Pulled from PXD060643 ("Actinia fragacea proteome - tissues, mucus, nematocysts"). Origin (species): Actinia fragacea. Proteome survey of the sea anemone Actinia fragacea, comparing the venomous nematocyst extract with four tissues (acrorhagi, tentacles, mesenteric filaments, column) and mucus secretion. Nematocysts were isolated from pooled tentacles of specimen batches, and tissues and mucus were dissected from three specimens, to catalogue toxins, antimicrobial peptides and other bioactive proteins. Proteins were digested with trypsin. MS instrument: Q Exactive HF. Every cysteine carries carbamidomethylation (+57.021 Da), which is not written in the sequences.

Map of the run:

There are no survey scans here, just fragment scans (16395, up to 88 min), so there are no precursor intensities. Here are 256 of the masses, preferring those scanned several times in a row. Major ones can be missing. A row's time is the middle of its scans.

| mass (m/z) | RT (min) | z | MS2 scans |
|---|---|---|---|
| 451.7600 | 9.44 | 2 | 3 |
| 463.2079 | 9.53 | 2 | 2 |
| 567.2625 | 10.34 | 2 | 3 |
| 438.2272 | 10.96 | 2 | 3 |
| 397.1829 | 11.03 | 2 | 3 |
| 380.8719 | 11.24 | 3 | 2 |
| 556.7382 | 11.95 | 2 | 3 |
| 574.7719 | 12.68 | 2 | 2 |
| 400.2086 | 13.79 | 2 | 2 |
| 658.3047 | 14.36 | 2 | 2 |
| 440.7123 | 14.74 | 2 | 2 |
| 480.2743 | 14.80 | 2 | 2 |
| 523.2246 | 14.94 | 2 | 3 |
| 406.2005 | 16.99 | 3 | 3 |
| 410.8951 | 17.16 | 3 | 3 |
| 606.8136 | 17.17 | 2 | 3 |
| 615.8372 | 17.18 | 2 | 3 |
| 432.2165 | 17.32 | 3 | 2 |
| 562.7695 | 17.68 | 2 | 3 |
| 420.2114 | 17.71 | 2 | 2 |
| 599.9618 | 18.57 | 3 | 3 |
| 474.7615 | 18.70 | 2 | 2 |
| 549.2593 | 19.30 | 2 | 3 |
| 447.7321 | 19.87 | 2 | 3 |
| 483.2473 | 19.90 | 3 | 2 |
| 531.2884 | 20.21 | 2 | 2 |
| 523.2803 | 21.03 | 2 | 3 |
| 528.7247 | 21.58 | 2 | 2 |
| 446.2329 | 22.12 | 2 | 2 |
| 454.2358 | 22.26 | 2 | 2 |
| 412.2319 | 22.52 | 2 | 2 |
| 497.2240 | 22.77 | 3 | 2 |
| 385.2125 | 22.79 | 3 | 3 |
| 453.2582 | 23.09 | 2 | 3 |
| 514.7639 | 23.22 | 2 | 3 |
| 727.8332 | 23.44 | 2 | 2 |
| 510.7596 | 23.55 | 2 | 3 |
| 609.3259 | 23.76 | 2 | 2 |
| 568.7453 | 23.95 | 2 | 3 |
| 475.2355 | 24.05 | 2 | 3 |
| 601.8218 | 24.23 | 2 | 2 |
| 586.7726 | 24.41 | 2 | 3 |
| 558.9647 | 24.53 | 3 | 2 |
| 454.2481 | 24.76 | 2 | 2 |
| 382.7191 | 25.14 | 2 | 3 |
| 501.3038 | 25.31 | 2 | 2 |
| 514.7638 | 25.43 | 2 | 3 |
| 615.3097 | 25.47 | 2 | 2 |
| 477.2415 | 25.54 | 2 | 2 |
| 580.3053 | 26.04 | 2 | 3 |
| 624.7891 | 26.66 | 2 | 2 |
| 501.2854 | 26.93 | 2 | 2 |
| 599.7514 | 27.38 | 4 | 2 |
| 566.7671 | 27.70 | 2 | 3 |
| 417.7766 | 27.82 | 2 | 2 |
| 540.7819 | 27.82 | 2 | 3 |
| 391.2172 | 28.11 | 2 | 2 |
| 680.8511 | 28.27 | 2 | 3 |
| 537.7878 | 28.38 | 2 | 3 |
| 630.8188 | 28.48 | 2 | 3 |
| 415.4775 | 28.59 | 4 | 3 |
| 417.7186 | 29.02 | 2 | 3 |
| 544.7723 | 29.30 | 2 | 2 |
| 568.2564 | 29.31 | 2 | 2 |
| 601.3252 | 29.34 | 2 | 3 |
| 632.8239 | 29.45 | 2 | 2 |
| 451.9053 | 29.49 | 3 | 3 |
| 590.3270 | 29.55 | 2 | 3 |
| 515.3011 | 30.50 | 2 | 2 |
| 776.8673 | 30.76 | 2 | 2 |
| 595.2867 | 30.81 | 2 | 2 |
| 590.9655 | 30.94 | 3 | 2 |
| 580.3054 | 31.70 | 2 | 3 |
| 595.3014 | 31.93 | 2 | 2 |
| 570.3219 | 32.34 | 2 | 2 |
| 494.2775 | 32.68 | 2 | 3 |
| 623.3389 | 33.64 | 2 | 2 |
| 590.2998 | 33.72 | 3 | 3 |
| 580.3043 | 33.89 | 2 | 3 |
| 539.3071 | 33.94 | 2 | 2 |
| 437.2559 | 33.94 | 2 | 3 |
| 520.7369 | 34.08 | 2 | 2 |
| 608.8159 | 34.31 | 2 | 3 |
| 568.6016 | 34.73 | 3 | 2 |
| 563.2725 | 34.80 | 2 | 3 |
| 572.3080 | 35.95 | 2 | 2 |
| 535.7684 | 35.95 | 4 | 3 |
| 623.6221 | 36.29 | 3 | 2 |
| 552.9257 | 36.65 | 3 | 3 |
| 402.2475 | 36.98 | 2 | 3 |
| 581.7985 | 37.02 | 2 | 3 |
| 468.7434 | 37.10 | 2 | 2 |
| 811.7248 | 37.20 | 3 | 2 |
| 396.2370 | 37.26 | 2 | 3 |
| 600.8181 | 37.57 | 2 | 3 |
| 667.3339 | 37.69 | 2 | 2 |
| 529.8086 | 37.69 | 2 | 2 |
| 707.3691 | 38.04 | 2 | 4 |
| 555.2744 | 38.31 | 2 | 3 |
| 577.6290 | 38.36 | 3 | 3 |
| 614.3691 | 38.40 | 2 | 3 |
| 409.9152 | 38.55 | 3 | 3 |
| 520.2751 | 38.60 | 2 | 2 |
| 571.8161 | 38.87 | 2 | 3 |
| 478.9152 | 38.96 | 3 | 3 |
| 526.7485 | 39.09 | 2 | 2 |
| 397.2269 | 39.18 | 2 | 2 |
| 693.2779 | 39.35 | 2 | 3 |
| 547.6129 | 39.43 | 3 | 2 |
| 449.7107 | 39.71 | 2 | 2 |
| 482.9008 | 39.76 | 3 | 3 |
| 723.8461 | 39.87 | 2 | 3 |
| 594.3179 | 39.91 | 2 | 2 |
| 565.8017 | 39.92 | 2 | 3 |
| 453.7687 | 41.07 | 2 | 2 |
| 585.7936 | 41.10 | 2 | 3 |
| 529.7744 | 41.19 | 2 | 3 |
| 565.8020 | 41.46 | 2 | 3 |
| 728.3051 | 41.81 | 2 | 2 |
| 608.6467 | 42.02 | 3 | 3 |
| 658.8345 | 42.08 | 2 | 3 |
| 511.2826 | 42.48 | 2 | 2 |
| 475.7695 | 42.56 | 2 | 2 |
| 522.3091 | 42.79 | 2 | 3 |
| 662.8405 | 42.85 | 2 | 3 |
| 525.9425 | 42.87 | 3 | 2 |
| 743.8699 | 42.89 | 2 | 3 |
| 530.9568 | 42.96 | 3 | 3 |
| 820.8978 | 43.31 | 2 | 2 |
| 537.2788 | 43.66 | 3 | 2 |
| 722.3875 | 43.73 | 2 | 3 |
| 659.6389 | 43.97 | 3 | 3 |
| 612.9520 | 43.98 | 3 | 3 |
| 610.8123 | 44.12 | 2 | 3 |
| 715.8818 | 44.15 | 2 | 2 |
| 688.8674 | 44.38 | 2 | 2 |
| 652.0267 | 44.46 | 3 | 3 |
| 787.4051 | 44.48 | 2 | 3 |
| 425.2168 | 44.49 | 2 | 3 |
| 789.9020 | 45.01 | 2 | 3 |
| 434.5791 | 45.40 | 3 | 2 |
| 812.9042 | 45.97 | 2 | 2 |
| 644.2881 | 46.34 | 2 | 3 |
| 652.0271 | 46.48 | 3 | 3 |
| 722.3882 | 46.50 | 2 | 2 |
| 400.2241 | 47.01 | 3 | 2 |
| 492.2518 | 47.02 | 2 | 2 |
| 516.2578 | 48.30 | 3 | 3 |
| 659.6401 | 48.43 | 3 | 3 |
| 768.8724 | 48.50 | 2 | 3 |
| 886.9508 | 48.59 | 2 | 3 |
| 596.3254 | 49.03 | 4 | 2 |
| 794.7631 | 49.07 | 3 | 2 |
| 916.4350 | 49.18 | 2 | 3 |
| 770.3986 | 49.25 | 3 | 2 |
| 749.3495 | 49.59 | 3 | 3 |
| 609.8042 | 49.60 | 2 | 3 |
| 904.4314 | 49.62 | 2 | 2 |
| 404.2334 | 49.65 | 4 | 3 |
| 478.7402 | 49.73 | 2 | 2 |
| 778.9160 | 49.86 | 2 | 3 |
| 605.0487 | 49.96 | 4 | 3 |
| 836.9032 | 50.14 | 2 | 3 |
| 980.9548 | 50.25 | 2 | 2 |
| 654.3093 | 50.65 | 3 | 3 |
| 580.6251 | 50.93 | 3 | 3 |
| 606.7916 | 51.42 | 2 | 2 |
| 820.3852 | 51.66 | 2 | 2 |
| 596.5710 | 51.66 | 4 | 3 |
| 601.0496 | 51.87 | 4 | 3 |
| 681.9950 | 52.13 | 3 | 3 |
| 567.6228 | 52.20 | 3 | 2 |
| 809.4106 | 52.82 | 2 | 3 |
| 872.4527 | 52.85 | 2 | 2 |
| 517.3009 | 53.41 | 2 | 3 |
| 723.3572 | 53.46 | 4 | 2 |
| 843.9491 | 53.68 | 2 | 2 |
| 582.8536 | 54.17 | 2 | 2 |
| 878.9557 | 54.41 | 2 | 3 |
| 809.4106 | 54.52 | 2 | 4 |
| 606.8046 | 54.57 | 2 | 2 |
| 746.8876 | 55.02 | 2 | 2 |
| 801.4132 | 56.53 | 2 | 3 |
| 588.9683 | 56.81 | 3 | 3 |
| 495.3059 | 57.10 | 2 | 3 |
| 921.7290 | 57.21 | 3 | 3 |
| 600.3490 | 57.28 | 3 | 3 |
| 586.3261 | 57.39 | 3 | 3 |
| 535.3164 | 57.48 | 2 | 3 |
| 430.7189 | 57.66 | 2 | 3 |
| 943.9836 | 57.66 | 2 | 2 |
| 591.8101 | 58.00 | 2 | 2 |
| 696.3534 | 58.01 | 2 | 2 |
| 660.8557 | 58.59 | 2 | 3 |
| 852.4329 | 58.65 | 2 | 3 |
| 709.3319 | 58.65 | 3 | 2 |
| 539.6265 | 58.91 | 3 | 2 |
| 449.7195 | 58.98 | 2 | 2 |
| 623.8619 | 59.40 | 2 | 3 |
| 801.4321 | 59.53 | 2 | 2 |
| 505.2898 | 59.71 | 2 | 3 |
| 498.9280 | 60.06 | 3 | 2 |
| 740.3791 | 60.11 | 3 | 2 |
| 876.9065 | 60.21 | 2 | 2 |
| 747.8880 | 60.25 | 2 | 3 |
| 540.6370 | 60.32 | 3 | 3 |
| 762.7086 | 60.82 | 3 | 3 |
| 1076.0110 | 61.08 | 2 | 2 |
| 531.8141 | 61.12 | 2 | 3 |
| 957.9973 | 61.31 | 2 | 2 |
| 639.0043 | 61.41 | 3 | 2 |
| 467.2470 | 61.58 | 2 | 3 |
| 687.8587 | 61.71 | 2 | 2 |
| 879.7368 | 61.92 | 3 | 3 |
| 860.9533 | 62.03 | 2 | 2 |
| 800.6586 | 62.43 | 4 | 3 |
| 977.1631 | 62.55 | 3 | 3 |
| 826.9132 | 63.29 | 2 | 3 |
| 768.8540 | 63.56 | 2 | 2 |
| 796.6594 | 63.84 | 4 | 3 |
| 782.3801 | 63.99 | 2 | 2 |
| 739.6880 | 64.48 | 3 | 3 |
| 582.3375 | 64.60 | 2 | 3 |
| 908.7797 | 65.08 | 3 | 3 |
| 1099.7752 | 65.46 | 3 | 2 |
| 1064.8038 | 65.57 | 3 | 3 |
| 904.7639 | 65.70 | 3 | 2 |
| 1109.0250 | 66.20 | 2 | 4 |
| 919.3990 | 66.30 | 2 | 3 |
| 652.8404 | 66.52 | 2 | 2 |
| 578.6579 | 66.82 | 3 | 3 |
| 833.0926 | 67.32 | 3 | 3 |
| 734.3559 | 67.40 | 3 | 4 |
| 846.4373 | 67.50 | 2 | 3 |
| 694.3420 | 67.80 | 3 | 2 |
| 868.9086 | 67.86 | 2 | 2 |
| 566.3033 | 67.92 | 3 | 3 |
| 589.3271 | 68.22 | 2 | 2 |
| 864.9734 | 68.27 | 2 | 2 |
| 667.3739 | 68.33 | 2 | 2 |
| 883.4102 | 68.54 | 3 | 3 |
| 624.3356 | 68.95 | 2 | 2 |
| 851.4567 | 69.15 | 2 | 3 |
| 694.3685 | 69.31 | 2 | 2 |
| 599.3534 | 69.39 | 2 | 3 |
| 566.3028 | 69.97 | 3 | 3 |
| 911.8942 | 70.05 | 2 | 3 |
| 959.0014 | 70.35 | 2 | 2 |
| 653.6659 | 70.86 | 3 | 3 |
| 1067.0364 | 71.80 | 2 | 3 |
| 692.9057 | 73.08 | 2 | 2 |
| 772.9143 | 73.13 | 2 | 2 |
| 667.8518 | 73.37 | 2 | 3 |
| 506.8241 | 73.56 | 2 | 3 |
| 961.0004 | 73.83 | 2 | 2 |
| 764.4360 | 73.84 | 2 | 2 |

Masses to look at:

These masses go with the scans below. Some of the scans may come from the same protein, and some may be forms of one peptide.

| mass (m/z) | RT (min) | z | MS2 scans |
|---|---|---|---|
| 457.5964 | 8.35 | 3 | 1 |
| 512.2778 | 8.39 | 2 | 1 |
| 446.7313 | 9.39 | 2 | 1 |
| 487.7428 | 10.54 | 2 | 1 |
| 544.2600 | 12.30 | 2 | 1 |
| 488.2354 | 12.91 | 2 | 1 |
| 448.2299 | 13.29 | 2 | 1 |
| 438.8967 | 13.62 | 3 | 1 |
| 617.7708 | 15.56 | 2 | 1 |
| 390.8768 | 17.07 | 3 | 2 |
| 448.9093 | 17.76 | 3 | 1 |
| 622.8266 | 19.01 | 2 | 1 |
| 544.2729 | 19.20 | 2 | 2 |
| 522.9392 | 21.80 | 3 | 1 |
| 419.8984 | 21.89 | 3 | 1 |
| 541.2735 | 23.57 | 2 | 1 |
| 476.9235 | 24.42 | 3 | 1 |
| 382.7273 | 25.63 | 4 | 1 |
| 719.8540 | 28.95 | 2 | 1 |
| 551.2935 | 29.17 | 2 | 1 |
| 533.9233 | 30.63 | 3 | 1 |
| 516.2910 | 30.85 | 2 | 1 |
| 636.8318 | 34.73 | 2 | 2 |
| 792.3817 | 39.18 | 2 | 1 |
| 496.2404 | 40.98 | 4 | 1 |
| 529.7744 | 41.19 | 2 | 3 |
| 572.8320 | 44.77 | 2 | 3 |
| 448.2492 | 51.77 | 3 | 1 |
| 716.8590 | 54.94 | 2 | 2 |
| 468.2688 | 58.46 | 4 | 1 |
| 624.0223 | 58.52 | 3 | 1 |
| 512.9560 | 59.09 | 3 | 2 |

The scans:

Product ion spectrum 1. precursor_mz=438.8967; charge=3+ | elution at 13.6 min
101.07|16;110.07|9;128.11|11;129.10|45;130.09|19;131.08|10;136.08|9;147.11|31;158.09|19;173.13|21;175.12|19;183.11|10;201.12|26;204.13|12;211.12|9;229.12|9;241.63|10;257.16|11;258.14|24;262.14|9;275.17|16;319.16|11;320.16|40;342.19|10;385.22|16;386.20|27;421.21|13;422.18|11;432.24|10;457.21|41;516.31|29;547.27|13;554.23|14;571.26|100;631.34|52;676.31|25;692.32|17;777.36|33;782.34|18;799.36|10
Peptide call: ARNDNLDLQQK (secure)
Protein: Major antigen-like (LOC116302485, A0A6P8ILG1, Actinia tenebrosa)
Explained peaks:
m/z 147.11: y1
m/z 275.17: y2
m/z 516.31: y4
m/z 631.34: y5
m/z 342.19: b3
m/z 457.21: b4
m/z 571.26: b5
m/z 799.36: b7
m/z 129.10: y1-H2O
m/z 130.09: y1-NH3
m/z 257.16: y2-H2O
m/z 258.14: y2-NH3
m/z 385.22: y3-H2O
m/z 386.20: y3-NH3
m/z 211.12: b2-NH3
m/z 554.23: b5-NH3
m/z 782.34: b7-NH3
m/z 201.12: int(LD-CO)
m/z 229.12: int(LD)
m/z 101.07: imm Q

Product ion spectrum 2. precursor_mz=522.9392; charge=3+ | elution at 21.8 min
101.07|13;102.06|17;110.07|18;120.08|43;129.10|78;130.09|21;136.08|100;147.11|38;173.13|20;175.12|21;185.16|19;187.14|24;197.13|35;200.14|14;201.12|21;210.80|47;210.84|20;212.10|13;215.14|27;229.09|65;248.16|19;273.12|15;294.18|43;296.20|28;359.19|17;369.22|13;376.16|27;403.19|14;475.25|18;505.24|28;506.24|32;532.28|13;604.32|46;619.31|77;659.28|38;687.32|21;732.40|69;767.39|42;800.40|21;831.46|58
Peptide call: KKAEDDLYDLQTK (secure)
Protein: Major antigen-like (LOC116302485, A0A6P8ILG1, Actinia tenebrosa)
Explained peaks:
m/z 147.11: y1
m/z 248.16: y2
m/z 604.32: y5
m/z 767.39: y6
m/z 129.10: b2(2+)
m/z 687.32: b6
m/z 800.40: b7
m/z 130.09: y1-NH3
m/z 359.19: y3-NH3
m/z 101.07: imm Q
m/z 102.06: imm E
m/z 136.08: imm Y

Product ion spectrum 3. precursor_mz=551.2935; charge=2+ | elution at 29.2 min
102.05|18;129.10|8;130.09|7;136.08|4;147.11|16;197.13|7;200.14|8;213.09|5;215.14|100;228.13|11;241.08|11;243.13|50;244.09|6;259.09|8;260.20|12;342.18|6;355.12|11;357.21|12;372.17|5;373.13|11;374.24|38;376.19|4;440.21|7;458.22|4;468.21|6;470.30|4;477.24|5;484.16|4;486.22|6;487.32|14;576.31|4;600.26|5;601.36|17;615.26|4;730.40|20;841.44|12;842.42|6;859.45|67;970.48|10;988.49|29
Peptide call: LEEENINLK (secure)
Protein: Major antigen-like (LOC116302485, A0A6P8ILG1, Actinia tenebrosa)
Explained peaks:
m/z 147.11: y1
m/z 260.20: y2
m/z 374.24: y3
m/z 487.32: y4
m/z 601.36: y5
m/z 730.40: y6
m/z 859.45: y7
m/z 988.49: y8
m/z 243.13: b2
m/z 372.17: b3
m/z 615.26: b5
m/z 129.10: y1-H2O
m/z 130.09: y1-NH3
m/z 357.21: y3-NH3
m/z 470.30: y4-NH3
m/z 841.44: y7-H2O
m/z 842.42: y7-NH3
m/z 970.48: y8-H2O
m/z 215.14: a2
m/z 200.14: int(NI-CO)
m/z 228.13: int(NI)
m/z 241.08: int(EE-H2O)
m/z 244.09: int(EN)
m/z 259.09: int(EE)
m/z 342.18: int(NIN)
m/z 355.12: int(EEN-H2O)
m/z 373.13: int(EEN)
m/z 486.22: int(EENI)
m/z 102.05: imm E

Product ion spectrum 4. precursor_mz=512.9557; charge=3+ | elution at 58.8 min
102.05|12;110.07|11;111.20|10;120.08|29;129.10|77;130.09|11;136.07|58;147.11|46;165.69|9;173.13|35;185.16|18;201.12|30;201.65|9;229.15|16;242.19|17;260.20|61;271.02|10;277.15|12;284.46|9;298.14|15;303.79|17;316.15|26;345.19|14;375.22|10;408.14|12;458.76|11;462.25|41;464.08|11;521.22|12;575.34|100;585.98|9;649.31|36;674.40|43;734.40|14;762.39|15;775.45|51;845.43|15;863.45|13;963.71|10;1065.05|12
Peptide call: LKEDYLTVLSDLK (secure)
Protein: Major antigen-like (LOC116302485, A0A6P8ILG1, Actinia tenebrosa)
Explained peaks:
m/z 147.11: y1
m/z 260.20: y2
m/z 375.22: y3
m/z 462.25: y4
m/z 575.34: y5
m/z 674.40: y6
m/z 775.45: y7
m/z 242.19: b2
m/z 649.31: b5
m/z 762.39: b6
m/z 863.45: b7
m/z 129.10: y1-H2O
m/z 130.09: y1-NH3
m/z 845.43: b7-H2O
m/z 734.40: a6
m/z 173.13: int(TV-CO)
m/z 201.12: int(TV)
m/z 277.15: int(YL)
m/z 298.14: int(LSD-H2O)
m/z 316.15: int(LSD)
m/z 408.14: int(EDY)
m/z 521.22: int(EDYL)
m/z 102.05: imm E
m/z 136.07: imm Y

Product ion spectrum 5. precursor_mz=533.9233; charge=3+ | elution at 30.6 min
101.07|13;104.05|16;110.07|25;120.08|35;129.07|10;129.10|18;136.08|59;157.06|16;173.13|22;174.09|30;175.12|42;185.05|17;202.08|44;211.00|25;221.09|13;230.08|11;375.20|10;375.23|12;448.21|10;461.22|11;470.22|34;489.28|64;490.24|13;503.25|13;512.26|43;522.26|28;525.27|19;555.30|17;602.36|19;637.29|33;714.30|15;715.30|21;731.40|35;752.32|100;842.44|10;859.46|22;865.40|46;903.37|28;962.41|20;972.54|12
Peptide call: DNNM(ox)HIQELNSLR (secure)
Protein: Major antigen-like (LOC116302485, A0A6P8ILG1, Actinia tenebrosa)
Explained peaks:
m/z 175.12: y1
m/z 375.23: y3
m/z 489.28: y4
m/z 602.36: y5
m/z 731.40: y6
m/z 859.46: y7
m/z 972.54: y8
m/z 555.30: y9(2+)
m/z 230.08: b2
m/z 842.44: y7-NH3
m/z 202.08: a2
m/z 101.07: imm Q
m/z 104.05: imm M
m/z 110.07: imm H

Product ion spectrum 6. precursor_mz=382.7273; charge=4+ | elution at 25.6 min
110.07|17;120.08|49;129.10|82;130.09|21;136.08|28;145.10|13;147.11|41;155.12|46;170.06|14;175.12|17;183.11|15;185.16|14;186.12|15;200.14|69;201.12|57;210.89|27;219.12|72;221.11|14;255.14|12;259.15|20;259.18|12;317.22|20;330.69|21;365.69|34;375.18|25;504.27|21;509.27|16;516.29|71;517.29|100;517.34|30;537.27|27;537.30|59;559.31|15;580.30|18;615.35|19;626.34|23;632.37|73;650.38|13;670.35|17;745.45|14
Peptide call: IGKLENQIDTLRK (probable)
Protein: Major antigen-like (LOC116302485, A0A6P8ILG1, Actinia tenebrosa)
Explained peaks:
m/z 147.11: y1
m/z 517.34: y4
m/z 259.18: y4(2+)
m/z 632.37: y5
m/z 745.45: y6
m/z 615.35: y10(2+)
m/z 129.10: y1-H2O
m/z 130.09: y1-NH3
m/z 200.14: y3-NH3(2+)

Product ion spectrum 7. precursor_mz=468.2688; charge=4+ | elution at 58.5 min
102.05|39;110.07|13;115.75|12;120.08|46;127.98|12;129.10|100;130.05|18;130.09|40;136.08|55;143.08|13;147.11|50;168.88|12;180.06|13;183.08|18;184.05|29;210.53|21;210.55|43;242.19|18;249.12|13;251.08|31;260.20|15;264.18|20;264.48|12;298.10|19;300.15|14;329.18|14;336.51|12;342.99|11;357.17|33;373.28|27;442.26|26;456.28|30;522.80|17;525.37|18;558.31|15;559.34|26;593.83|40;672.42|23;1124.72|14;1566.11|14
Peptide call: LKAELEAADEKIADLLK (secure)
Protein: Major antigen-like (LOC116302485, A0A6P8ILG1, Actinia tenebrosa)
Explained peaks:
m/z 147.11: y1
m/z 260.20: y2
m/z 373.28: y3
m/z 559.34: y5
m/z 672.42: y6
m/z 522.80: y9(2+)
m/z 558.31: y10(2+)
m/z 593.83: y11(2+)
m/z 242.19: b2
m/z 442.26: b4
m/z 129.10: y1-H2O
m/z 130.09: y1-NH3
m/z 456.28: y8-H2O(2+)
m/z 300.15: int(IAD)
m/z 329.18: int(KAE)
m/z 102.05: imm E

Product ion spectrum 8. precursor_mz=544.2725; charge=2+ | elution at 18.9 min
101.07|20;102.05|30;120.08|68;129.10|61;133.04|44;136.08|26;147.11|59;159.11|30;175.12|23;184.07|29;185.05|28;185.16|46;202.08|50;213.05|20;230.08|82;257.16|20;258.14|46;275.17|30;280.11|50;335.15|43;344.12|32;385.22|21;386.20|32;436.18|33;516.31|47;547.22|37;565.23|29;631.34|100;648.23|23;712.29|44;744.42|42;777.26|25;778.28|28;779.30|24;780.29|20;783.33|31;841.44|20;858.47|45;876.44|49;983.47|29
Against scan 1, this peptide measures about 227.14 Da lighter. Recurring here: that scan's y1, y2, y4 and y5. Shifted by that mass: scan 1's b4 to 230.08 (b2 here), b5 to 344.12 (b3 here).
Peptide call: NDNLDLQQK (secure)
Protein: Major antigen-like (LOC116302485, A0A6P8ILG1, Actinia tenebrosa)
Explained peaks:
m/z 147.11: y1
m/z 275.17: y2
m/z 516.31: y4
m/z 631.34: y5
m/z 744.42: y6
m/z 858.47: y7
m/z 230.08: b2
m/z 344.12: b3
m/z 129.10: y1-H2O
m/z 257.16: y2-H2O
m/z 258.14: y2-NH3
m/z 385.22: y3-H2O
m/z 386.20: y3-NH3
m/z 841.44: y7-NH3
m/z 213.05: b2-NH3
m/z 202.08: a2
m/z 101.07: imm Q

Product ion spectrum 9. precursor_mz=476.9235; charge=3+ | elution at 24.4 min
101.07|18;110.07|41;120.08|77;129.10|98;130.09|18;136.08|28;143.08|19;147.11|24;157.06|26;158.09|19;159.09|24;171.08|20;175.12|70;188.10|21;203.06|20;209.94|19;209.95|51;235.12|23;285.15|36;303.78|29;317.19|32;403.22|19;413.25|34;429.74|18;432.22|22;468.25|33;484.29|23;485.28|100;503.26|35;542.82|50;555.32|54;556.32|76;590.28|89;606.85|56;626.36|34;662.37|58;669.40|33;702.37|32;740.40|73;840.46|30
Peptide call: RDVLAANVSADAAR (secure)
Protein: Major antigen-like (LOC116302485, A0A6P8ILG1, Actinia tenebrosa)
Explained peaks:
m/z 175.12: y1
m/z 317.19: y3
m/z 432.22: y4
m/z 503.26: y5
m/z 590.28: y6
m/z 484.29: b4
m/z 555.32: b5
m/z 626.36: b6
m/z 740.40: b7
m/z 158.09: y1-NH3
m/z 285.15: int(ANV)

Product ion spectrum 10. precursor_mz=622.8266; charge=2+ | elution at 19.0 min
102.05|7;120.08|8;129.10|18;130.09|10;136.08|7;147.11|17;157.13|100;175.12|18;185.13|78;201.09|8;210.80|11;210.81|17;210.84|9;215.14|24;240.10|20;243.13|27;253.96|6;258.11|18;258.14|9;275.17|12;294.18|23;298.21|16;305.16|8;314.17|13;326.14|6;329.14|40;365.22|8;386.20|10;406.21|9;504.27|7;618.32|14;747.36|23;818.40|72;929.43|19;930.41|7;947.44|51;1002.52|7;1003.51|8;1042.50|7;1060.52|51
Peptide call: AILEAENTQQK (secure)
Protein: Major antigen-like (LOC116302485, A0A6P8ILG1, Actinia tenebrosa)
Explained peaks:
m/z 147.11: y1
m/z 275.17: y2
m/z 504.27: y4
m/z 618.32: y5
m/z 747.36: y6
m/z 818.40: y7
m/z 947.44: y8
m/z 1060.52: y9
m/z 185.13: b2
m/z 298.21: b3
m/z 129.10: y1-H2O
m/z 130.09: y1-NH3
m/z 258.14: y2-NH3
m/z 386.20: y3-NH3
m/z 929.43: y8-H2O
m/z 930.41: y8-NH3
m/z 1042.50: y9-H2O
m/z 157.13: a2
m/z 201.09: int(EA)
m/z 215.14: int(LE-CO)
m/z 243.13: int(LE)
m/z 314.17: int(LEA)
m/z 102.05: imm E

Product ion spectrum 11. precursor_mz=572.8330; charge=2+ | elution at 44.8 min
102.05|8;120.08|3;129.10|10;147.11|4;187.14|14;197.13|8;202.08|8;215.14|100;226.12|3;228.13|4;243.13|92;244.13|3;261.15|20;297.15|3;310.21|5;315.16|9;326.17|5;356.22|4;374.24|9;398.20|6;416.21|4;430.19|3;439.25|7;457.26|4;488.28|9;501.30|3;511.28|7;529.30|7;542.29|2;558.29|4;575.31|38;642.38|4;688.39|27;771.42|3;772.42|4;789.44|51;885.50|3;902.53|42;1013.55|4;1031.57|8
Peptide call: LEITISNLNK (secure)
Protein: Major antigen-like (LOC116302485, A0A6P8ILG1, Actinia tenebrosa)
Explained peaks:
m/z 147.11: y1
m/z 261.15: y2
m/z 374.24: y3
m/z 488.28: y4
m/z 575.31: y5
m/z 688.39: y6
m/z 789.44: y7
m/z 902.53: y8
m/z 1031.57: y9
m/z 243.13: b2
m/z 356.22: b3
m/z 457.26: b4
m/z 771.42: b7
m/z 129.10: y1-H2O
m/z 244.13: y2-NH3
m/z 558.29: y5-NH3
m/z 772.42: y7-NH3
m/z 885.50: y8-NH3
m/z 1013.55: y9-H2O
m/z 439.25: b4-H2O
m/z 215.14: a2
m/z 202.08: int(SN)
m/z 228.13: int(NL)
m/z 297.15: int(ISN-H2O)
m/z 315.16: int(ISN)
m/z 416.21: int(TISN)
m/z 102.05: imm E

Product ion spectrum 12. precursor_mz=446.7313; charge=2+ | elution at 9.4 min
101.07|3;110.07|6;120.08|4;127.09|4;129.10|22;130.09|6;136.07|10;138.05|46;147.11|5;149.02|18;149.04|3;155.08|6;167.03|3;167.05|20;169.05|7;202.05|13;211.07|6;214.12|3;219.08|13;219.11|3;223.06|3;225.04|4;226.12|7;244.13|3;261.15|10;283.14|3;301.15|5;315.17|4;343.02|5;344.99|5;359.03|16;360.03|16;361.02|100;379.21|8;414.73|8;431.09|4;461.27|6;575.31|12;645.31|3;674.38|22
Peptide call: AM(ox)VNSLNK (secure)
Protein: Major antigen-like (LOC116302485, A0A6P8ILG1, Actinia tenebrosa)
Explained peaks:
m/z 147.11: y1
m/z 261.15: y2
m/z 461.27: y4
m/z 575.31: y5
m/z 674.38: y6
m/z 219.08: b2
m/z 129.10: y1-H2O
m/z 130.09: y1-NH3
m/z 244.13: y2-NH3
m/z 155.08: b2-CH4SO
m/z 414.73: precursor-CH4SO(2+)

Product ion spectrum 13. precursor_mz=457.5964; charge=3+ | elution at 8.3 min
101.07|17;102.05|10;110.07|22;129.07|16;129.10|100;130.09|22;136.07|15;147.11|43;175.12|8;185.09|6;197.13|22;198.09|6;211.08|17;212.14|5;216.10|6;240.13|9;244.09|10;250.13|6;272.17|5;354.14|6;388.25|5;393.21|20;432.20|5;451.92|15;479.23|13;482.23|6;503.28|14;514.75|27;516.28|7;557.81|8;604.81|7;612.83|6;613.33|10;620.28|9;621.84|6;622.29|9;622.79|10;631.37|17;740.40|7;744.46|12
Peptide call: KQNQQLKDQLK (secure)
Protein: Major antigen-like (LOC116302485, A0A6P8ILG1, Actinia tenebrosa)
Explained peaks:
m/z 147.11: y1
m/z 388.25: y3
m/z 503.28: y4
m/z 631.37: y5
m/z 744.46: y6
m/z 557.81: y9(2+)
m/z 621.84: y10(2+)
m/z 250.13: b4(2+)
m/z 740.40: b6
m/z 612.83: b10(2+)
m/z 129.10: y1-H2O
m/z 130.09: y1-NH3
m/z 240.13: b2-NH3
m/z 482.23: b4-NH3
m/z 451.92: precursor-NH3(3+)
m/z 101.07: imm Q

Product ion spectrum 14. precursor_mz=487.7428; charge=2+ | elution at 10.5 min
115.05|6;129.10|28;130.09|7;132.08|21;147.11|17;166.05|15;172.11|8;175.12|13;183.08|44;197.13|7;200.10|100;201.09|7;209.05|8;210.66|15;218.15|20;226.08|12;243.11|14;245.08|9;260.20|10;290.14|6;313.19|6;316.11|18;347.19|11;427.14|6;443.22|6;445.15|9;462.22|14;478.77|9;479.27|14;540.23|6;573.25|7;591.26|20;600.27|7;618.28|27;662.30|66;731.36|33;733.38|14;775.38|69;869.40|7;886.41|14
Peptide call: AQIAEDEAK (secure)
Protein: Major antigen-like (LOC116302485, A0A6P8ILG1, Actinia tenebrosa)
Explained peaks:
m/z 147.11: y1
m/z 218.15: y2
m/z 347.19: y3
m/z 462.22: y4
m/z 591.26: y5
m/z 662.30: y6
m/z 775.38: y7
m/z 200.10: b2
m/z 313.19: b3
m/z 129.10: y1-H2O
m/z 130.09: y1-NH3
m/z 573.25: y5-H2O
m/z 886.41: y8-NH3
m/z 443.22: y8-H2O(2+)
m/z 183.08: b2-NH3
m/z 172.11: a2
m/z 201.09: int(AE)
m/z 245.08: int(ED)
m/z 316.11: int(AED)
m/z 445.15: int(AEDE)

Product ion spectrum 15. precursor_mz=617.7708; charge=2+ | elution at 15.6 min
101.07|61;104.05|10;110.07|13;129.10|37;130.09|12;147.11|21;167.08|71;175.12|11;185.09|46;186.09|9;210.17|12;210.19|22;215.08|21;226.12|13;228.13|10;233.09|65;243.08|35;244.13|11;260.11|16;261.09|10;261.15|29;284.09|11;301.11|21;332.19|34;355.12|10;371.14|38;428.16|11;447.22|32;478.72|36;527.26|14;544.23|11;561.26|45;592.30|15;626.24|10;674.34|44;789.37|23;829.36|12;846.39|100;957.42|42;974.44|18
Peptide call: EMQGDLNDANK (secure)
Protein: Major antigen-like (LOC116302485, A0A6P8ILG1, Actinia tenebrosa)
Explained peaks:
m/z 147.11: y1
m/z 261.15: y2
m/z 332.19: y3
m/z 447.22: y4
m/z 561.26: y5
m/z 674.34: y6
m/z 789.37: y7
m/z 846.39: y8
m/z 974.44: y9
m/z 261.09: b2
m/z 129.10: y1-H2O
m/z 130.09: y1-NH3
m/z 244.13: y2-NH3
m/z 544.23: y5-NH3
m/z 829.36: y8-NH3
m/z 957.42: y9-NH3
m/z 478.72: y9-H2O(2+)
m/z 243.08: b2-H2O
m/z 371.14: b3-H2O
m/z 428.16: b4-H2O
m/z 233.09: a2
m/z 186.09: int(QG)
m/z 228.13: int(LN)
m/z 260.11: int(MQ)
m/z 301.11: int(QGD)
m/z 101.07: imm Q
m/z 104.05: imm M

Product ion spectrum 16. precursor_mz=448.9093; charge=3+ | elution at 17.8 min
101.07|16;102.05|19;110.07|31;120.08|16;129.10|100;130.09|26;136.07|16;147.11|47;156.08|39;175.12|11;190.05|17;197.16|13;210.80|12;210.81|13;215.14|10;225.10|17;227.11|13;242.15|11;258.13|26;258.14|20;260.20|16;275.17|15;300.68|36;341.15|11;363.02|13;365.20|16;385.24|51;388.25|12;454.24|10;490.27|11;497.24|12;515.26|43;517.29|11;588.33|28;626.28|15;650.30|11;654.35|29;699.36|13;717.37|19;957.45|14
Peptide call: RKDDLEAELQK (secure)
Protein: Major antigen-like (LOC116302485, A0A6P8ILG1, Actinia tenebrosa)
Explained peaks:
m/z 147.11: y1
m/z 275.17: y2
m/z 388.25: y3
m/z 517.29: y4
m/z 588.33: y5
m/z 717.37: y6
m/z 515.26: b4
m/z 258.13: b4(2+)
m/z 957.45: b8
m/z 129.10: y1-H2O
m/z 130.09: y1-NH3
m/z 258.14: y2-NH3
m/z 699.36: y6-H2O
m/z 497.24: b4-H2O
m/z 101.07: imm Q
m/z 102.05: imm E

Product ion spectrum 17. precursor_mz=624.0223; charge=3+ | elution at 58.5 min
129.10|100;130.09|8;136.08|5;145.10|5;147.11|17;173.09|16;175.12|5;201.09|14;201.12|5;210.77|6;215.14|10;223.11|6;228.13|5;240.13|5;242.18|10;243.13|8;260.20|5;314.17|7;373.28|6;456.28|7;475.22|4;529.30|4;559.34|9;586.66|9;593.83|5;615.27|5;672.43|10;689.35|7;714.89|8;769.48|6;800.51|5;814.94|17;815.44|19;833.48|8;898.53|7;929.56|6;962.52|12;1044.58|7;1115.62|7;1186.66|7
The same neutral mass as scan 7, in a different charge state and at about the same time. The peaks in common include that scan's b2, y1, y2, y3, y5, y6 and y11(2+).
Peptide call: LKAELEAADEKIADLLK (secure)
Protein: Major antigen-like (LOC116302485, A0A6P8ILG1, Actinia tenebrosa)
Explained peaks:
m/z 147.11: y1
m/z 260.20: y2
m/z 373.28: y3
m/z 559.34: y5
m/z 672.43: y6
m/z 800.51: y7
m/z 929.56: y8
m/z 1044.58: y9
m/z 1115.62: y10
m/z 1186.66: y11
m/z 593.83: y11(2+)
m/z 714.89: y13(2+)
m/z 814.94: y15(2+)
m/z 242.18: b2
m/z 129.10: y1-H2O
m/z 130.09: y1-NH3
m/z 456.28: y8-H2O(2+)
m/z 314.17: int(AEL)
m/z 815.44: y15(2+) 13C

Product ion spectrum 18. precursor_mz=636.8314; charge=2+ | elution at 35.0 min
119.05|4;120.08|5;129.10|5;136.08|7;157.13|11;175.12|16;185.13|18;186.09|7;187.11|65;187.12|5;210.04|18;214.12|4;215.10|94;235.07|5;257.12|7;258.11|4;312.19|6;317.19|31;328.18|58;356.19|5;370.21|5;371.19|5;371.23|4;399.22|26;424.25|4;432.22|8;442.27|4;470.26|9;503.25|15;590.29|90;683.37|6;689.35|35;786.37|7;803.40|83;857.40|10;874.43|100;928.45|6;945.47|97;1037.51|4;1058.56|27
Relative to scan 9, this peptide measures about 156.10 Da lighter. Shared peaks include scan 9's y1, y3, y4, y5 and y6. Moved by the same mass: that scan's b4 to 328.18 (b3 here), b5 to 399.22 (b4 here), b6 to 470.26 (b5 here).
Peptide call: DVLAANVSADAAR (secure)
Protein: Major antigen-like (LOC116302485, A0A6P8ILG1, Actinia tenebrosa)
Explained peaks:
m/z 175.12: y1
m/z 317.19: y3
m/z 432.22: y4
m/z 503.25: y5
m/z 590.29: y6
m/z 689.35: y7
m/z 803.40: y8
m/z 874.43: y9
m/z 945.47: y10
m/z 1058.56: y11
m/z 215.10: b2
m/z 328.18: b3
m/z 399.22: b4
m/z 470.26: b5
m/z 683.37: b7
m/z 786.37: y8-NH3
m/z 857.40: y9-NH3
m/z 928.45: y10-NH3
m/z 187.11: a2
m/z 371.23: a4
m/z 442.27: a5
m/z 157.13: int(LA-CO)
m/z 185.13: int(LA)
m/z 186.09: int(AN)
m/z 214.12: int(NV)
m/z 257.12: int(AAN)
m/z 258.11: int(ADA)
m/z 356.19: int(AANV)
m/z 370.21: int(LAAN)

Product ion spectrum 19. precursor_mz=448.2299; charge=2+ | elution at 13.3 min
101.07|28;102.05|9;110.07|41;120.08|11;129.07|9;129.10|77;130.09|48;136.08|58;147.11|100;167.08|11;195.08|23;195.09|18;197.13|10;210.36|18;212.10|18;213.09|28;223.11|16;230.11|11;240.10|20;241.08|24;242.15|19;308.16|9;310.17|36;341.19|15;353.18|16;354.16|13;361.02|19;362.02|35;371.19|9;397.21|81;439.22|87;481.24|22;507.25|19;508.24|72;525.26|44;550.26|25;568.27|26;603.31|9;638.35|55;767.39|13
Peptide call: QELQSYK (secure)
Protein: Major antigen-like (LOC116302485, A0A6P8ILG1, Actinia tenebrosa)
Explained peaks:
m/z 147.11: y1
m/z 310.17: y2
m/z 397.21: y3
m/z 525.26: y4
m/z 638.35: y5
m/z 767.39: y6
m/z 371.19: b3
m/z 129.10: y1-H2O
m/z 130.09: y1-NH3
m/z 507.25: y4-H2O
m/z 508.24: y4-NH3
m/z 240.10: b2-H2O
m/z 241.08: b2-NH3
m/z 353.18: b3-H2O
m/z 354.16: b3-NH3
m/z 481.24: b4-H2O
m/z 568.27: b5-H2O
m/z 101.07: a1
m/z 230.11: a2
m/z 439.22: precursor-H2O(2+)
m/z 242.15: int(LQ)
m/z 102.05: imm E
m/z 136.08: imm Y

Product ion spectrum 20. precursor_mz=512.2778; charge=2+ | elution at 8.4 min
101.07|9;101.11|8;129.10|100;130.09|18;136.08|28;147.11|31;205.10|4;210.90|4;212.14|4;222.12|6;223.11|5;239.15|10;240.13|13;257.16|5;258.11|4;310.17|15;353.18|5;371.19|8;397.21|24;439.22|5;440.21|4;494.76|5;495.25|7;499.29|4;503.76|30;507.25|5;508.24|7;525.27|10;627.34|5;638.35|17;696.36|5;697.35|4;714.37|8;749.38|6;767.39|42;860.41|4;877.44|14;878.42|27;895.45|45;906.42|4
Against scan 19, the neutral mass is about 128.10 Da heavier. The peaks in common include that scan's y1, y2, y3, y4, y5 and y6. Moved by the same mass: scan 19's b3 to 499.29 (b4 here).
Peptide call: KQELQSYK (secure)
Protein: Major antigen-like (LOC116302485, A0A6P8ILG1, Actinia tenebrosa)
Explained peaks:
m/z 147.11: y1
m/z 310.17: y2
m/z 397.21: y3
m/z 525.27: y4
m/z 638.35: y5
m/z 767.39: y6
m/z 895.45: y7
m/z 257.16: b2
m/z 499.29: b4
m/z 627.34: b5
m/z 714.37: b6
m/z 877.44: b7
m/z 439.22: b7(2+)
m/z 129.10: y1-H2O
m/z 130.09: y1-NH3
m/z 507.25: y4-H2O
m/z 508.24: y4-NH3
m/z 749.38: y6-H2O
m/z 878.42: y7-NH3
m/z 239.15: b2-H2O
m/z 240.13: b2-NH3
m/z 696.36: b6-H2O
m/z 697.35: b6-NH3
m/z 860.41: b7-NH3
m/z 101.11: a1
m/z 503.76: precursor-NH3(2+)
m/z 258.11: int(QE)
m/z 353.18: int(QEL-H2O)
m/z 371.19: int(QEL)
m/z 101.07: imm Q
m/z 136.08: imm Y

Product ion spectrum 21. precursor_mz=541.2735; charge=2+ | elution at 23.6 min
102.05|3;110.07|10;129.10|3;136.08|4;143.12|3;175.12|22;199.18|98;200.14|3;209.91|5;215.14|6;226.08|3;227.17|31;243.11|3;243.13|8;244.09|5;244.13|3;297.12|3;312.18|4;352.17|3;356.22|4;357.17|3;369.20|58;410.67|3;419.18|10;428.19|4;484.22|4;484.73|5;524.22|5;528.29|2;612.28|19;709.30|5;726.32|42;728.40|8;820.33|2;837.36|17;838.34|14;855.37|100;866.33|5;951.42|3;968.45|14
Peptide call: IIENAGDGHR (secure)
Protein: Major antigen-like (LOC116302485, A0A6P8ILG1, Actinia tenebrosa)
Explained peaks:
m/z 175.12: y1
m/z 312.18: y2
m/z 369.20: y3
m/z 484.22: y4
m/z 612.28: y6
m/z 726.32: y7
m/z 855.37: y8
m/z 428.19: y8(2+)
m/z 968.45: y9
m/z 484.73: y9(2+)
m/z 227.17: b2
m/z 356.22: b3
m/z 352.17: y3-NH3
m/z 524.22: y5-NH3
m/z 709.30: y7-NH3
m/z 837.36: y8-H2O
m/z 838.34: y8-NH3
m/z 419.18: y8-H2O(2+)
m/z 951.42: y9-NH3
m/z 199.18: a2
m/z 215.14: int(IE-CO)
m/z 226.08: int(EN-H2O)
m/z 243.11: int(NAG)
m/z 243.13: int(IE)
m/z 244.09: int(EN)
m/z 357.17: int(IEN)
m/z 102.05: imm E
m/z 110.07: imm H

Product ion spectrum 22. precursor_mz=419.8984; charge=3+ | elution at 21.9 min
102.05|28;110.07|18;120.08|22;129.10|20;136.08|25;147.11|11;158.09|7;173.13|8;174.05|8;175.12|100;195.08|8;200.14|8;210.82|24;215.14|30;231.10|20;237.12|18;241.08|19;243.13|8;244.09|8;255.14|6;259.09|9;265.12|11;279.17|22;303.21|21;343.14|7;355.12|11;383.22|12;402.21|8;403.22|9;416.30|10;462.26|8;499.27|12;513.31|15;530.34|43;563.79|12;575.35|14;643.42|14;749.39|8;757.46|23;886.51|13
Against scan 3, the neutral mass is about 156.10 Da heavier. Recurring here: scan 3's b2. Moved by the same mass: scan 3's y1 to 303.21 (y2 here), y2 to 416.30 (y3 here), y3 to 530.34 (y4 here), y4 to 643.42 (y5 here), y5 to 757.46 (y6 here).
Peptide call: LEEENINLKR (secure)
Protein: Major antigen-like (LOC116302485, A0A6P8ILG1, Actinia tenebrosa)
Explained peaks:
m/z 175.12: y1
m/z 303.21: y2
m/z 416.30: y3
m/z 530.34: y4
m/z 643.42: y5
m/z 757.46: y6
m/z 886.51: y7
m/z 243.13: b2
m/z 158.09: y1-NH3
m/z 200.14: y3-NH3(2+)
m/z 513.31: y4-NH3
m/z 499.27: y8-H2O(2+)
m/z 563.79: y9-H2O(2+)
m/z 215.14: a2
m/z 231.10: int(EE-CO)
m/z 241.08: int(EE-H2O)
m/z 244.09: int(EN)
m/z 259.09: int(EE)
m/z 102.05: imm E

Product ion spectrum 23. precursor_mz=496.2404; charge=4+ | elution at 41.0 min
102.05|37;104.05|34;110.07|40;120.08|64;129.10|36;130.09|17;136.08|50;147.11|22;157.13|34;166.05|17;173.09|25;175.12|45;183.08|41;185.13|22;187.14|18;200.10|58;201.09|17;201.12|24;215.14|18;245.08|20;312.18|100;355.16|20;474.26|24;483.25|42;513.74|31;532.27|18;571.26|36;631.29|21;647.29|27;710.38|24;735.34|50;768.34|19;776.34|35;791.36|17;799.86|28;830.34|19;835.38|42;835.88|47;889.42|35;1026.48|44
Peptide call: AQIAEDEAKHLEDEVER (secure)
Protein: Major antigen-like (LOC116302485, A0A6P8ILG1, Actinia tenebrosa)
Explained peaks:
m/z 175.12: y1
m/z 532.27: y4
m/z 647.29: y5
m/z 776.34: y6
m/z 889.42: y7
m/z 1026.48: y8
m/z 513.74: y8(2+)
m/z 735.34: y12(2+)
m/z 799.86: y13(2+)
m/z 835.38: y14(2+)
m/z 200.10: b2
m/z 183.08: b2-NH3
m/z 102.05: imm E
m/z 110.07: imm H
m/z 835.88: y14(2+) 13C

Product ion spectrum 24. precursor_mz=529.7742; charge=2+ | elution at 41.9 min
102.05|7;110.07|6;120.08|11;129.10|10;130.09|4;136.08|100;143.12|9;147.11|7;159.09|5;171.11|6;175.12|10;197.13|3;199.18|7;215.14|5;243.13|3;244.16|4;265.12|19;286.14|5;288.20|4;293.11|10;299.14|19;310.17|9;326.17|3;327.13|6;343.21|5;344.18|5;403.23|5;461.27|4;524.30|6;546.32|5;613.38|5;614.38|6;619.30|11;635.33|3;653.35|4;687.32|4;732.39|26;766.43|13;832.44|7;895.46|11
Peptide call: YEIETLYK (secure)
Protein: Major antigen-like (LOC116302485, A0A6P8ILG1, Actinia tenebrosa)
Explained peaks:
m/z 147.11: y1
m/z 310.17: y2
m/z 524.30: y4
m/z 653.35: y5
m/z 766.43: y6
m/z 293.11: b2
m/z 129.10: y1-H2O
m/z 130.09: y1-NH3
m/z 635.33: y5-H2O
m/z 265.12: a2
m/z 197.13: int(TL-H2O)
m/z 215.14: int(TL)
m/z 243.13: int(EI)
m/z 326.17: int(IET-H2O)
m/z 344.18: int(IET)
m/z 102.05: imm E
m/z 136.08: imm Y

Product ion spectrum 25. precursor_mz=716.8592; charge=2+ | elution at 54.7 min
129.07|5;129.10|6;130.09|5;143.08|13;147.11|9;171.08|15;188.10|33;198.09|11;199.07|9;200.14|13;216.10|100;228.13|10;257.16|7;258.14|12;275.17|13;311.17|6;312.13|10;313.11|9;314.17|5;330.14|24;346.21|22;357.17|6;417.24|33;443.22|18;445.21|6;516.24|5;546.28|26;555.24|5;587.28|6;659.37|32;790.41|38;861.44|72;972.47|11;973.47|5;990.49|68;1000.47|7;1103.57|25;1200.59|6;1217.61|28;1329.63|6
Peptide call: NTNLEAMLEAAQK (secure)
Protein: Major antigen-like (LOC116302485, A0A6P8ILG1, Actinia tenebrosa)
Explained peaks:
m/z 147.11: y1
m/z 275.17: y2
m/z 346.21: y3
m/z 417.24: y4
m/z 546.28: y5
m/z 659.37: y6
m/z 790.41: y7
m/z 861.44: y8
m/z 990.49: y9
m/z 1103.57: y10
m/z 1217.61: y11
m/z 216.10: b2
m/z 330.14: b3
m/z 443.22: b4
m/z 129.10: y1-H2O
m/z 130.09: y1-NH3
m/z 257.16: y2-H2O
m/z 258.14: y2-NH3
m/z 972.47: y9-H2O
m/z 973.47: y9-NH3
m/z 1200.59: y11-NH3
m/z 198.09: b2-H2O
m/z 199.07: b2-NH3
m/z 312.13: b3-H2O
m/z 313.11: b3-NH3
m/z 555.24: b5-NH3
m/z 188.10: a2
m/z 143.08: int(AA)
m/z 200.14: int(NL-CO)
m/z 228.13: int(NL)
m/z 314.17: int(LEA)
m/z 357.17: int(NLE)
m/z 445.21: int(LEAM)

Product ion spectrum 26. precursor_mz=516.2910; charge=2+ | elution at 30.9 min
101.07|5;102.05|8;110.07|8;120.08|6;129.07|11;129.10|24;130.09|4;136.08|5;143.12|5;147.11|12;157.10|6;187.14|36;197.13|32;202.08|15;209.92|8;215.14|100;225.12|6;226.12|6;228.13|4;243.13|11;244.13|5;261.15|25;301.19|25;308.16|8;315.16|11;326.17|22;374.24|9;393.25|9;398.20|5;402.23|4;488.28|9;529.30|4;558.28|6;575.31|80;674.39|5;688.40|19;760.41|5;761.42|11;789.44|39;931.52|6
Against scan 11, the neutral mass is about 113.08 Da lighter. Recurring here: scan 11's y1, y2, y3, y4, y5, y6 and y7. Shifted by that mass: scan 11's b3 to 243.13 (b2 here).
Peptide call: EITISNLNK (secure)
Protein: Major antigen-like (LOC116302485, A0A6P8ILG1, Actinia tenebrosa)
Explained peaks:
m/z 147.11: y1
m/z 261.15: y2
m/z 374.24: y3
m/z 488.28: y4
m/z 575.31: y5
m/z 688.40: y6
m/z 789.44: y7
m/z 243.13: b2
m/z 129.10: y1-H2O
m/z 130.09: y1-NH3
m/z 244.13: y2-NH3
m/z 558.28: y5-NH3
m/z 225.12: b2-H2O
m/z 326.17: b3-H2O
m/z 102.05: a1
m/z 215.14: a2
m/z 202.08: int(SN)
m/z 228.13: int(NL)
m/z 315.16: int(ISN)

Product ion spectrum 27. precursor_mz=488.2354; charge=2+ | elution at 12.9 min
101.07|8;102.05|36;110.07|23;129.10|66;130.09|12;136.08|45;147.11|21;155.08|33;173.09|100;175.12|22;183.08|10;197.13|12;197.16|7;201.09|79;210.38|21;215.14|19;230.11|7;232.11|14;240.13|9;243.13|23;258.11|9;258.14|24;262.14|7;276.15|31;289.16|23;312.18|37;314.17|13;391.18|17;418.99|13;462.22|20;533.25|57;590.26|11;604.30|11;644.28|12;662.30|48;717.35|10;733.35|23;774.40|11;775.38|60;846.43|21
Peptide call: AELEAADEK (secure)
Protein: Major antigen-like (LOC116302485, A0A6P8ILG1, Actinia tenebrosa)
Explained peaks:
m/z 147.11: y1
m/z 276.15: y2
m/z 391.18: y3
m/z 462.22: y4
m/z 533.25: y5
m/z 662.30: y6
m/z 775.38: y7
m/z 201.09: b2
m/z 314.17: b3
m/z 129.10: y1-H2O
m/z 130.09: y1-NH3
m/z 258.14: y2-H2O
m/z 644.28: y6-H2O
m/z 183.08: b2-H2O
m/z 173.09: a2
m/z 215.14: int(EL-CO)
m/z 243.13: int(EL)
m/z 258.11: int(AAD)
m/z 102.05: imm E

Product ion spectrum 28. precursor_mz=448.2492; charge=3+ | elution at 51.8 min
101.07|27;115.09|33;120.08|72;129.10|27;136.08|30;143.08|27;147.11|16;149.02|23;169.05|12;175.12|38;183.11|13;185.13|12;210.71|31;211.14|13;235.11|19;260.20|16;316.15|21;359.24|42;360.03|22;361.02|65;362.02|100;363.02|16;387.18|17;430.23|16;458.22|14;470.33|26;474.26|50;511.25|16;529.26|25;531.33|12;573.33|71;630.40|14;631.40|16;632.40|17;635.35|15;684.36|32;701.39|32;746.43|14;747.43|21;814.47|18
Peptide call: AASDLALQVDALR (secure)
Protein: Major antigen-like (LOC116302485, A0A6P8ILG1, Actinia tenebrosa)
Explained peaks:
m/z 175.12: y1
m/z 359.24: y3
m/z 474.26: y4
m/z 573.33: y5
m/z 701.39: y6
m/z 814.47: y7
m/z 143.08: b2
m/z 458.22: b5
m/z 529.26: b6
m/z 684.36: y6-NH3
m/z 511.25: b6-H2O
m/z 115.09: a2
m/z 430.23: a5
m/z 316.15: int(SDL)
m/z 387.18: int(ASDL)
m/z 101.07: imm Q

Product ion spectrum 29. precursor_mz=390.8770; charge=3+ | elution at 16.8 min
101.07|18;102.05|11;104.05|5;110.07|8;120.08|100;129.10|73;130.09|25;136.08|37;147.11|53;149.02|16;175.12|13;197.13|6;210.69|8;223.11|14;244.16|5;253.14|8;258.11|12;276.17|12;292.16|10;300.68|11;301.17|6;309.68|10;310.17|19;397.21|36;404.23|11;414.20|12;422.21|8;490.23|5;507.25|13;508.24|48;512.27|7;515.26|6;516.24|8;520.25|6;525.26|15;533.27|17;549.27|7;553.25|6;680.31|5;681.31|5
Compared with scan 20, the neutral mass is about 147.07 Da heavier. Shared peaks include scan 20's y1, y2, y3 and y4. Moved by the same mass: scan 20's b2 to 404.23 (b3 here).
Peptide call: FKQELQSYK (secure)
Protein: Major antigen-like (LOC116302485, A0A6P8ILG1, Actinia tenebrosa)
Explained peaks:
m/z 147.11: y1
m/z 310.17: y2
m/z 397.21: y3
m/z 525.26: y4
m/z 512.27: y8(2+)
m/z 276.17: b2
m/z 404.23: b3
m/z 533.27: b4
m/z 129.10: y1-H2O
m/z 130.09: y1-NH3
m/z 292.16: y2-H2O
m/z 507.25: y4-H2O
m/z 508.24: y4-NH3
m/z 515.26: b4-H2O
m/z 516.24: b4-NH3
m/z 258.11: int(QE)
m/z 101.07: imm Q
m/z 102.05: imm E
m/z 120.08: imm F
m/z 136.08: imm Y

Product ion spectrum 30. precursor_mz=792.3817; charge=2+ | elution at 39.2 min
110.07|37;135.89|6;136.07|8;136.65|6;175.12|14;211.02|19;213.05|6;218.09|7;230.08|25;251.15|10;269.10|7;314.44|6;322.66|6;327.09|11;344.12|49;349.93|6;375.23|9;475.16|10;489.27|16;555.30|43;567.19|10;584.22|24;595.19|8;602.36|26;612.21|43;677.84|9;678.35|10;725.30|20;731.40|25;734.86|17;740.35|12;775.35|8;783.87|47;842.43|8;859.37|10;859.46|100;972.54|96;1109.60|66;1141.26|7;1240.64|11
Compared with scan 5, the neutral mass is about 16.00 Da lighter. The peaks in common include scan 5's y1, y3, y4, y5, y6, y7, y8 and y9(2+).
Peptide call: DNNMHIQELNSLR (secure)
Protein: Major antigen-like (LOC116302485, A0A6P8ILG1, Actinia tenebrosa)
Explained peaks:
m/z 175.12: y1
m/z 375.23: y3
m/z 489.27: y4
m/z 602.36: y5
m/z 731.40: y6
m/z 859.46: y7
m/z 972.54: y8
m/z 1109.60: y9
m/z 555.30: y9(2+)
m/z 1240.64: y10
m/z 677.84: y11(2+)
m/z 734.86: y12(2+)
m/z 230.08: b2
m/z 344.12: b3
m/z 475.16: b4
m/z 612.21: b5
m/z 725.30: b6
m/z 842.43: y7-NH3
m/z 213.05: b2-NH3
m/z 327.09: b3-NH3
m/z 595.19: b5-NH3
m/z 584.22: a5
m/z 783.87: precursor-NH3(2+)
m/z 251.15: int(HI)
m/z 269.10: int(MH)
m/z 110.07: imm H
m/z 678.35: y11(2+) 13C

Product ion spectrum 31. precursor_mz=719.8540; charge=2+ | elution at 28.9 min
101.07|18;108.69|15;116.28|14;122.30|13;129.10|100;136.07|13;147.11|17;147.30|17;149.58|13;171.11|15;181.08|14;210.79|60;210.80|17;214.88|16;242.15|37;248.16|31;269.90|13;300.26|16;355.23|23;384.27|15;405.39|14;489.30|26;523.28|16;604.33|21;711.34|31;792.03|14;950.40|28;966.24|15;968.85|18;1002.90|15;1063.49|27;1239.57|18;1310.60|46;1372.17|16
Relative to scan 2, the neutral mass is about 128.10 Da lighter. Shared peaks include that scan's y1, y2 and y5.
Peptide call: KAEDDLYDLQTK (secure)
Protein: Major antigen-like (LOC116302485, A0A6P8ILG1, Actinia tenebrosa)
Explained peaks:
m/z 147.11: y1
m/z 248.16: y2
m/z 489.30: y4
m/z 604.33: y5
m/z 1239.57: y10
m/z 1310.60: y11
m/z 950.40: b8
m/z 1063.49: b9
m/z 129.10: y1-H2O
m/z 711.34: precursor-NH3(2+)
m/z 101.07: imm Q
m/z 136.07: imm Y

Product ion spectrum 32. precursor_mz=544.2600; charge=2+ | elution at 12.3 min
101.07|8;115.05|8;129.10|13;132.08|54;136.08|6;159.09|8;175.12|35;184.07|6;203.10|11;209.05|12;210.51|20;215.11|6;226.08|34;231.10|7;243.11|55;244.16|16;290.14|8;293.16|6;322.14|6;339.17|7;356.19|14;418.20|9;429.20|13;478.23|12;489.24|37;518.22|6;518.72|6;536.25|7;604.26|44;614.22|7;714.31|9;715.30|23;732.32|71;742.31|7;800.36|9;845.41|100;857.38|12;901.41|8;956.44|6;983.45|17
Peptide call: NQLQDAQDR (secure)
Protein: Major antigen-like (LOC116302485, A0A6P8ILG1, Actinia tenebrosa)
Explained peaks:
m/z 175.12: y1
m/z 290.14: y2
m/z 418.20: y3
m/z 489.24: y4
m/z 604.26: y5
m/z 732.32: y6
m/z 845.41: y7
m/z 243.11: b2
m/z 356.19: b3
m/z 714.31: y6-H2O
m/z 715.30: y6-NH3
m/z 956.44: y8-NH3
m/z 478.23: y8-H2O(2+)
m/z 226.08: b2-NH3
m/z 339.17: b3-NH3
m/z 215.11: a2
m/z 101.07: imm Q

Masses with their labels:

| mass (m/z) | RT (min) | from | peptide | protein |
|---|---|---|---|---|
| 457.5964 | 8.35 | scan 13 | KQNQQLKDQLK | Major antigen-like (A0A6P8ILG1) |
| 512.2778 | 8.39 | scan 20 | KQELQSYK | Major antigen-like (A0A6P8ILG1) |
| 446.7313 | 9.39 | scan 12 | AM(ox)VNSLNK | Major antigen-like (A0A6P8ILG1) |
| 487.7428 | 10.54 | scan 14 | AQIAEDEAK | Major antigen-like (A0A6P8ILG1) |
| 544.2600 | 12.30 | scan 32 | NQLQDAQDR | Major antigen-like (A0A6P8ILG1) |
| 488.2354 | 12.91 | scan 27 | AELEAADEK | Major antigen-like (A0A6P8ILG1) |
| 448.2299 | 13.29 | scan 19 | QELQSYK | Major antigen-like (A0A6P8ILG1) |
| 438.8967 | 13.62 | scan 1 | ARNDNLDLQQK | Major antigen-like (A0A6P8ILG1) |
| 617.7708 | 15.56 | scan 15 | EMQGDLNDANK | Major antigen-like (A0A6P8ILG1) |
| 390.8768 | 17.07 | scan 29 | FKQELQSYK | Major antigen-like (A0A6P8ILG1) |
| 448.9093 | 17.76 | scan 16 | RKDDLEAELQK | Major antigen-like (A0A6P8ILG1) |
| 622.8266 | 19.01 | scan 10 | AILEAENTQQK | Major antigen-like (A0A6P8ILG1) |
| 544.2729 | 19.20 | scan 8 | NDNLDLQQK | Major antigen-like (A0A6P8ILG1) |
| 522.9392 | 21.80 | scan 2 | KKAEDDLYDLQTK | Major antigen-like (A0A6P8ILG1) |
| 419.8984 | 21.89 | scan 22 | LEEENINLKR | Major antigen-like (A0A6P8ILG1) |
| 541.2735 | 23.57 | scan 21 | IIENAGDGHR | Major antigen-like (A0A6P8ILG1) |
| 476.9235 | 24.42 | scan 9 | RDVLAANVSADAAR | Major antigen-like (A0A6P8ILG1) |
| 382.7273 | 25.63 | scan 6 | IGKLENQIDTLRK | Major antigen-like (A0A6P8ILG1) |
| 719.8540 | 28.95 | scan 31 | KAEDDLYDLQTK | Major antigen-like (A0A6P8ILG1) |
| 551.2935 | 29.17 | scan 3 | LEEENINLK | Major antigen-like (A0A6P8ILG1) |
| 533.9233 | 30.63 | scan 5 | DNNM(ox)HIQELNSLR | Major antigen-like (A0A6P8ILG1) |
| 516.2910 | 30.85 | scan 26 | EITISNLNK | Major antigen-like (A0A6P8ILG1) |
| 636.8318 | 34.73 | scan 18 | DVLAANVSADAAR | Major antigen-like (A0A6P8ILG1) |
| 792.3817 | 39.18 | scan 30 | DNNMHIQELNSLR | Major antigen-like (A0A6P8ILG1) |
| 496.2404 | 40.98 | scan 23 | AQIAEDEAKHLEDEVER | Major antigen-like (A0A6P8ILG1) |
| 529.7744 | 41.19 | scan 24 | YEIETLYK | Major antigen-like (A0A6P8ILG1) |
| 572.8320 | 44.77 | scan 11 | LEITISNLNK | Major antigen-like (A0A6P8ILG1) |
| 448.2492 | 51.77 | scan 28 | AASDLALQVDALR | Major antigen-like (A0A6P8ILG1) |
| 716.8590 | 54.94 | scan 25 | NTNLEAMLEAAQK | Major antigen-like (A0A6P8ILG1) |
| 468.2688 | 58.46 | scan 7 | LKAELEAADEKIADLLK | Major antigen-like (A0A6P8ILG1) |
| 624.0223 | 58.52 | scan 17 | LKAELEAADEKIADLLK | Major antigen-like (A0A6P8ILG1) |
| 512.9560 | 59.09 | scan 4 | LKEDYLTVLSDLK | Major antigen-like (A0A6P8ILG1) |

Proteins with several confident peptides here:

- Scans 1, 2, 3, 4, 5, 6, 7, 8, 9, 10, 11, 12, 13, 14, 15, 16, 17, 18, 19, 20, 21, 22, 23, 24, 25, 26, 27, 28, 29, 30, 31 and 32: 30 peptides of Major antigen-like (LOC116302485, A0A6P8ILG1, Actinia tenebrosa). These scans cover residues 516-528, 616-626, 628-644, 883-899, 937-972, 986-996, 1032-1045, 1121-1133, 1205-1214, 1231-1238, 1247-1255, 1277-1284, 1333-1341, 1345-1355, 1568-1577, 1583-1592, 1741-1753, 1762-1772 and 1846-1858 of its 2835 residues.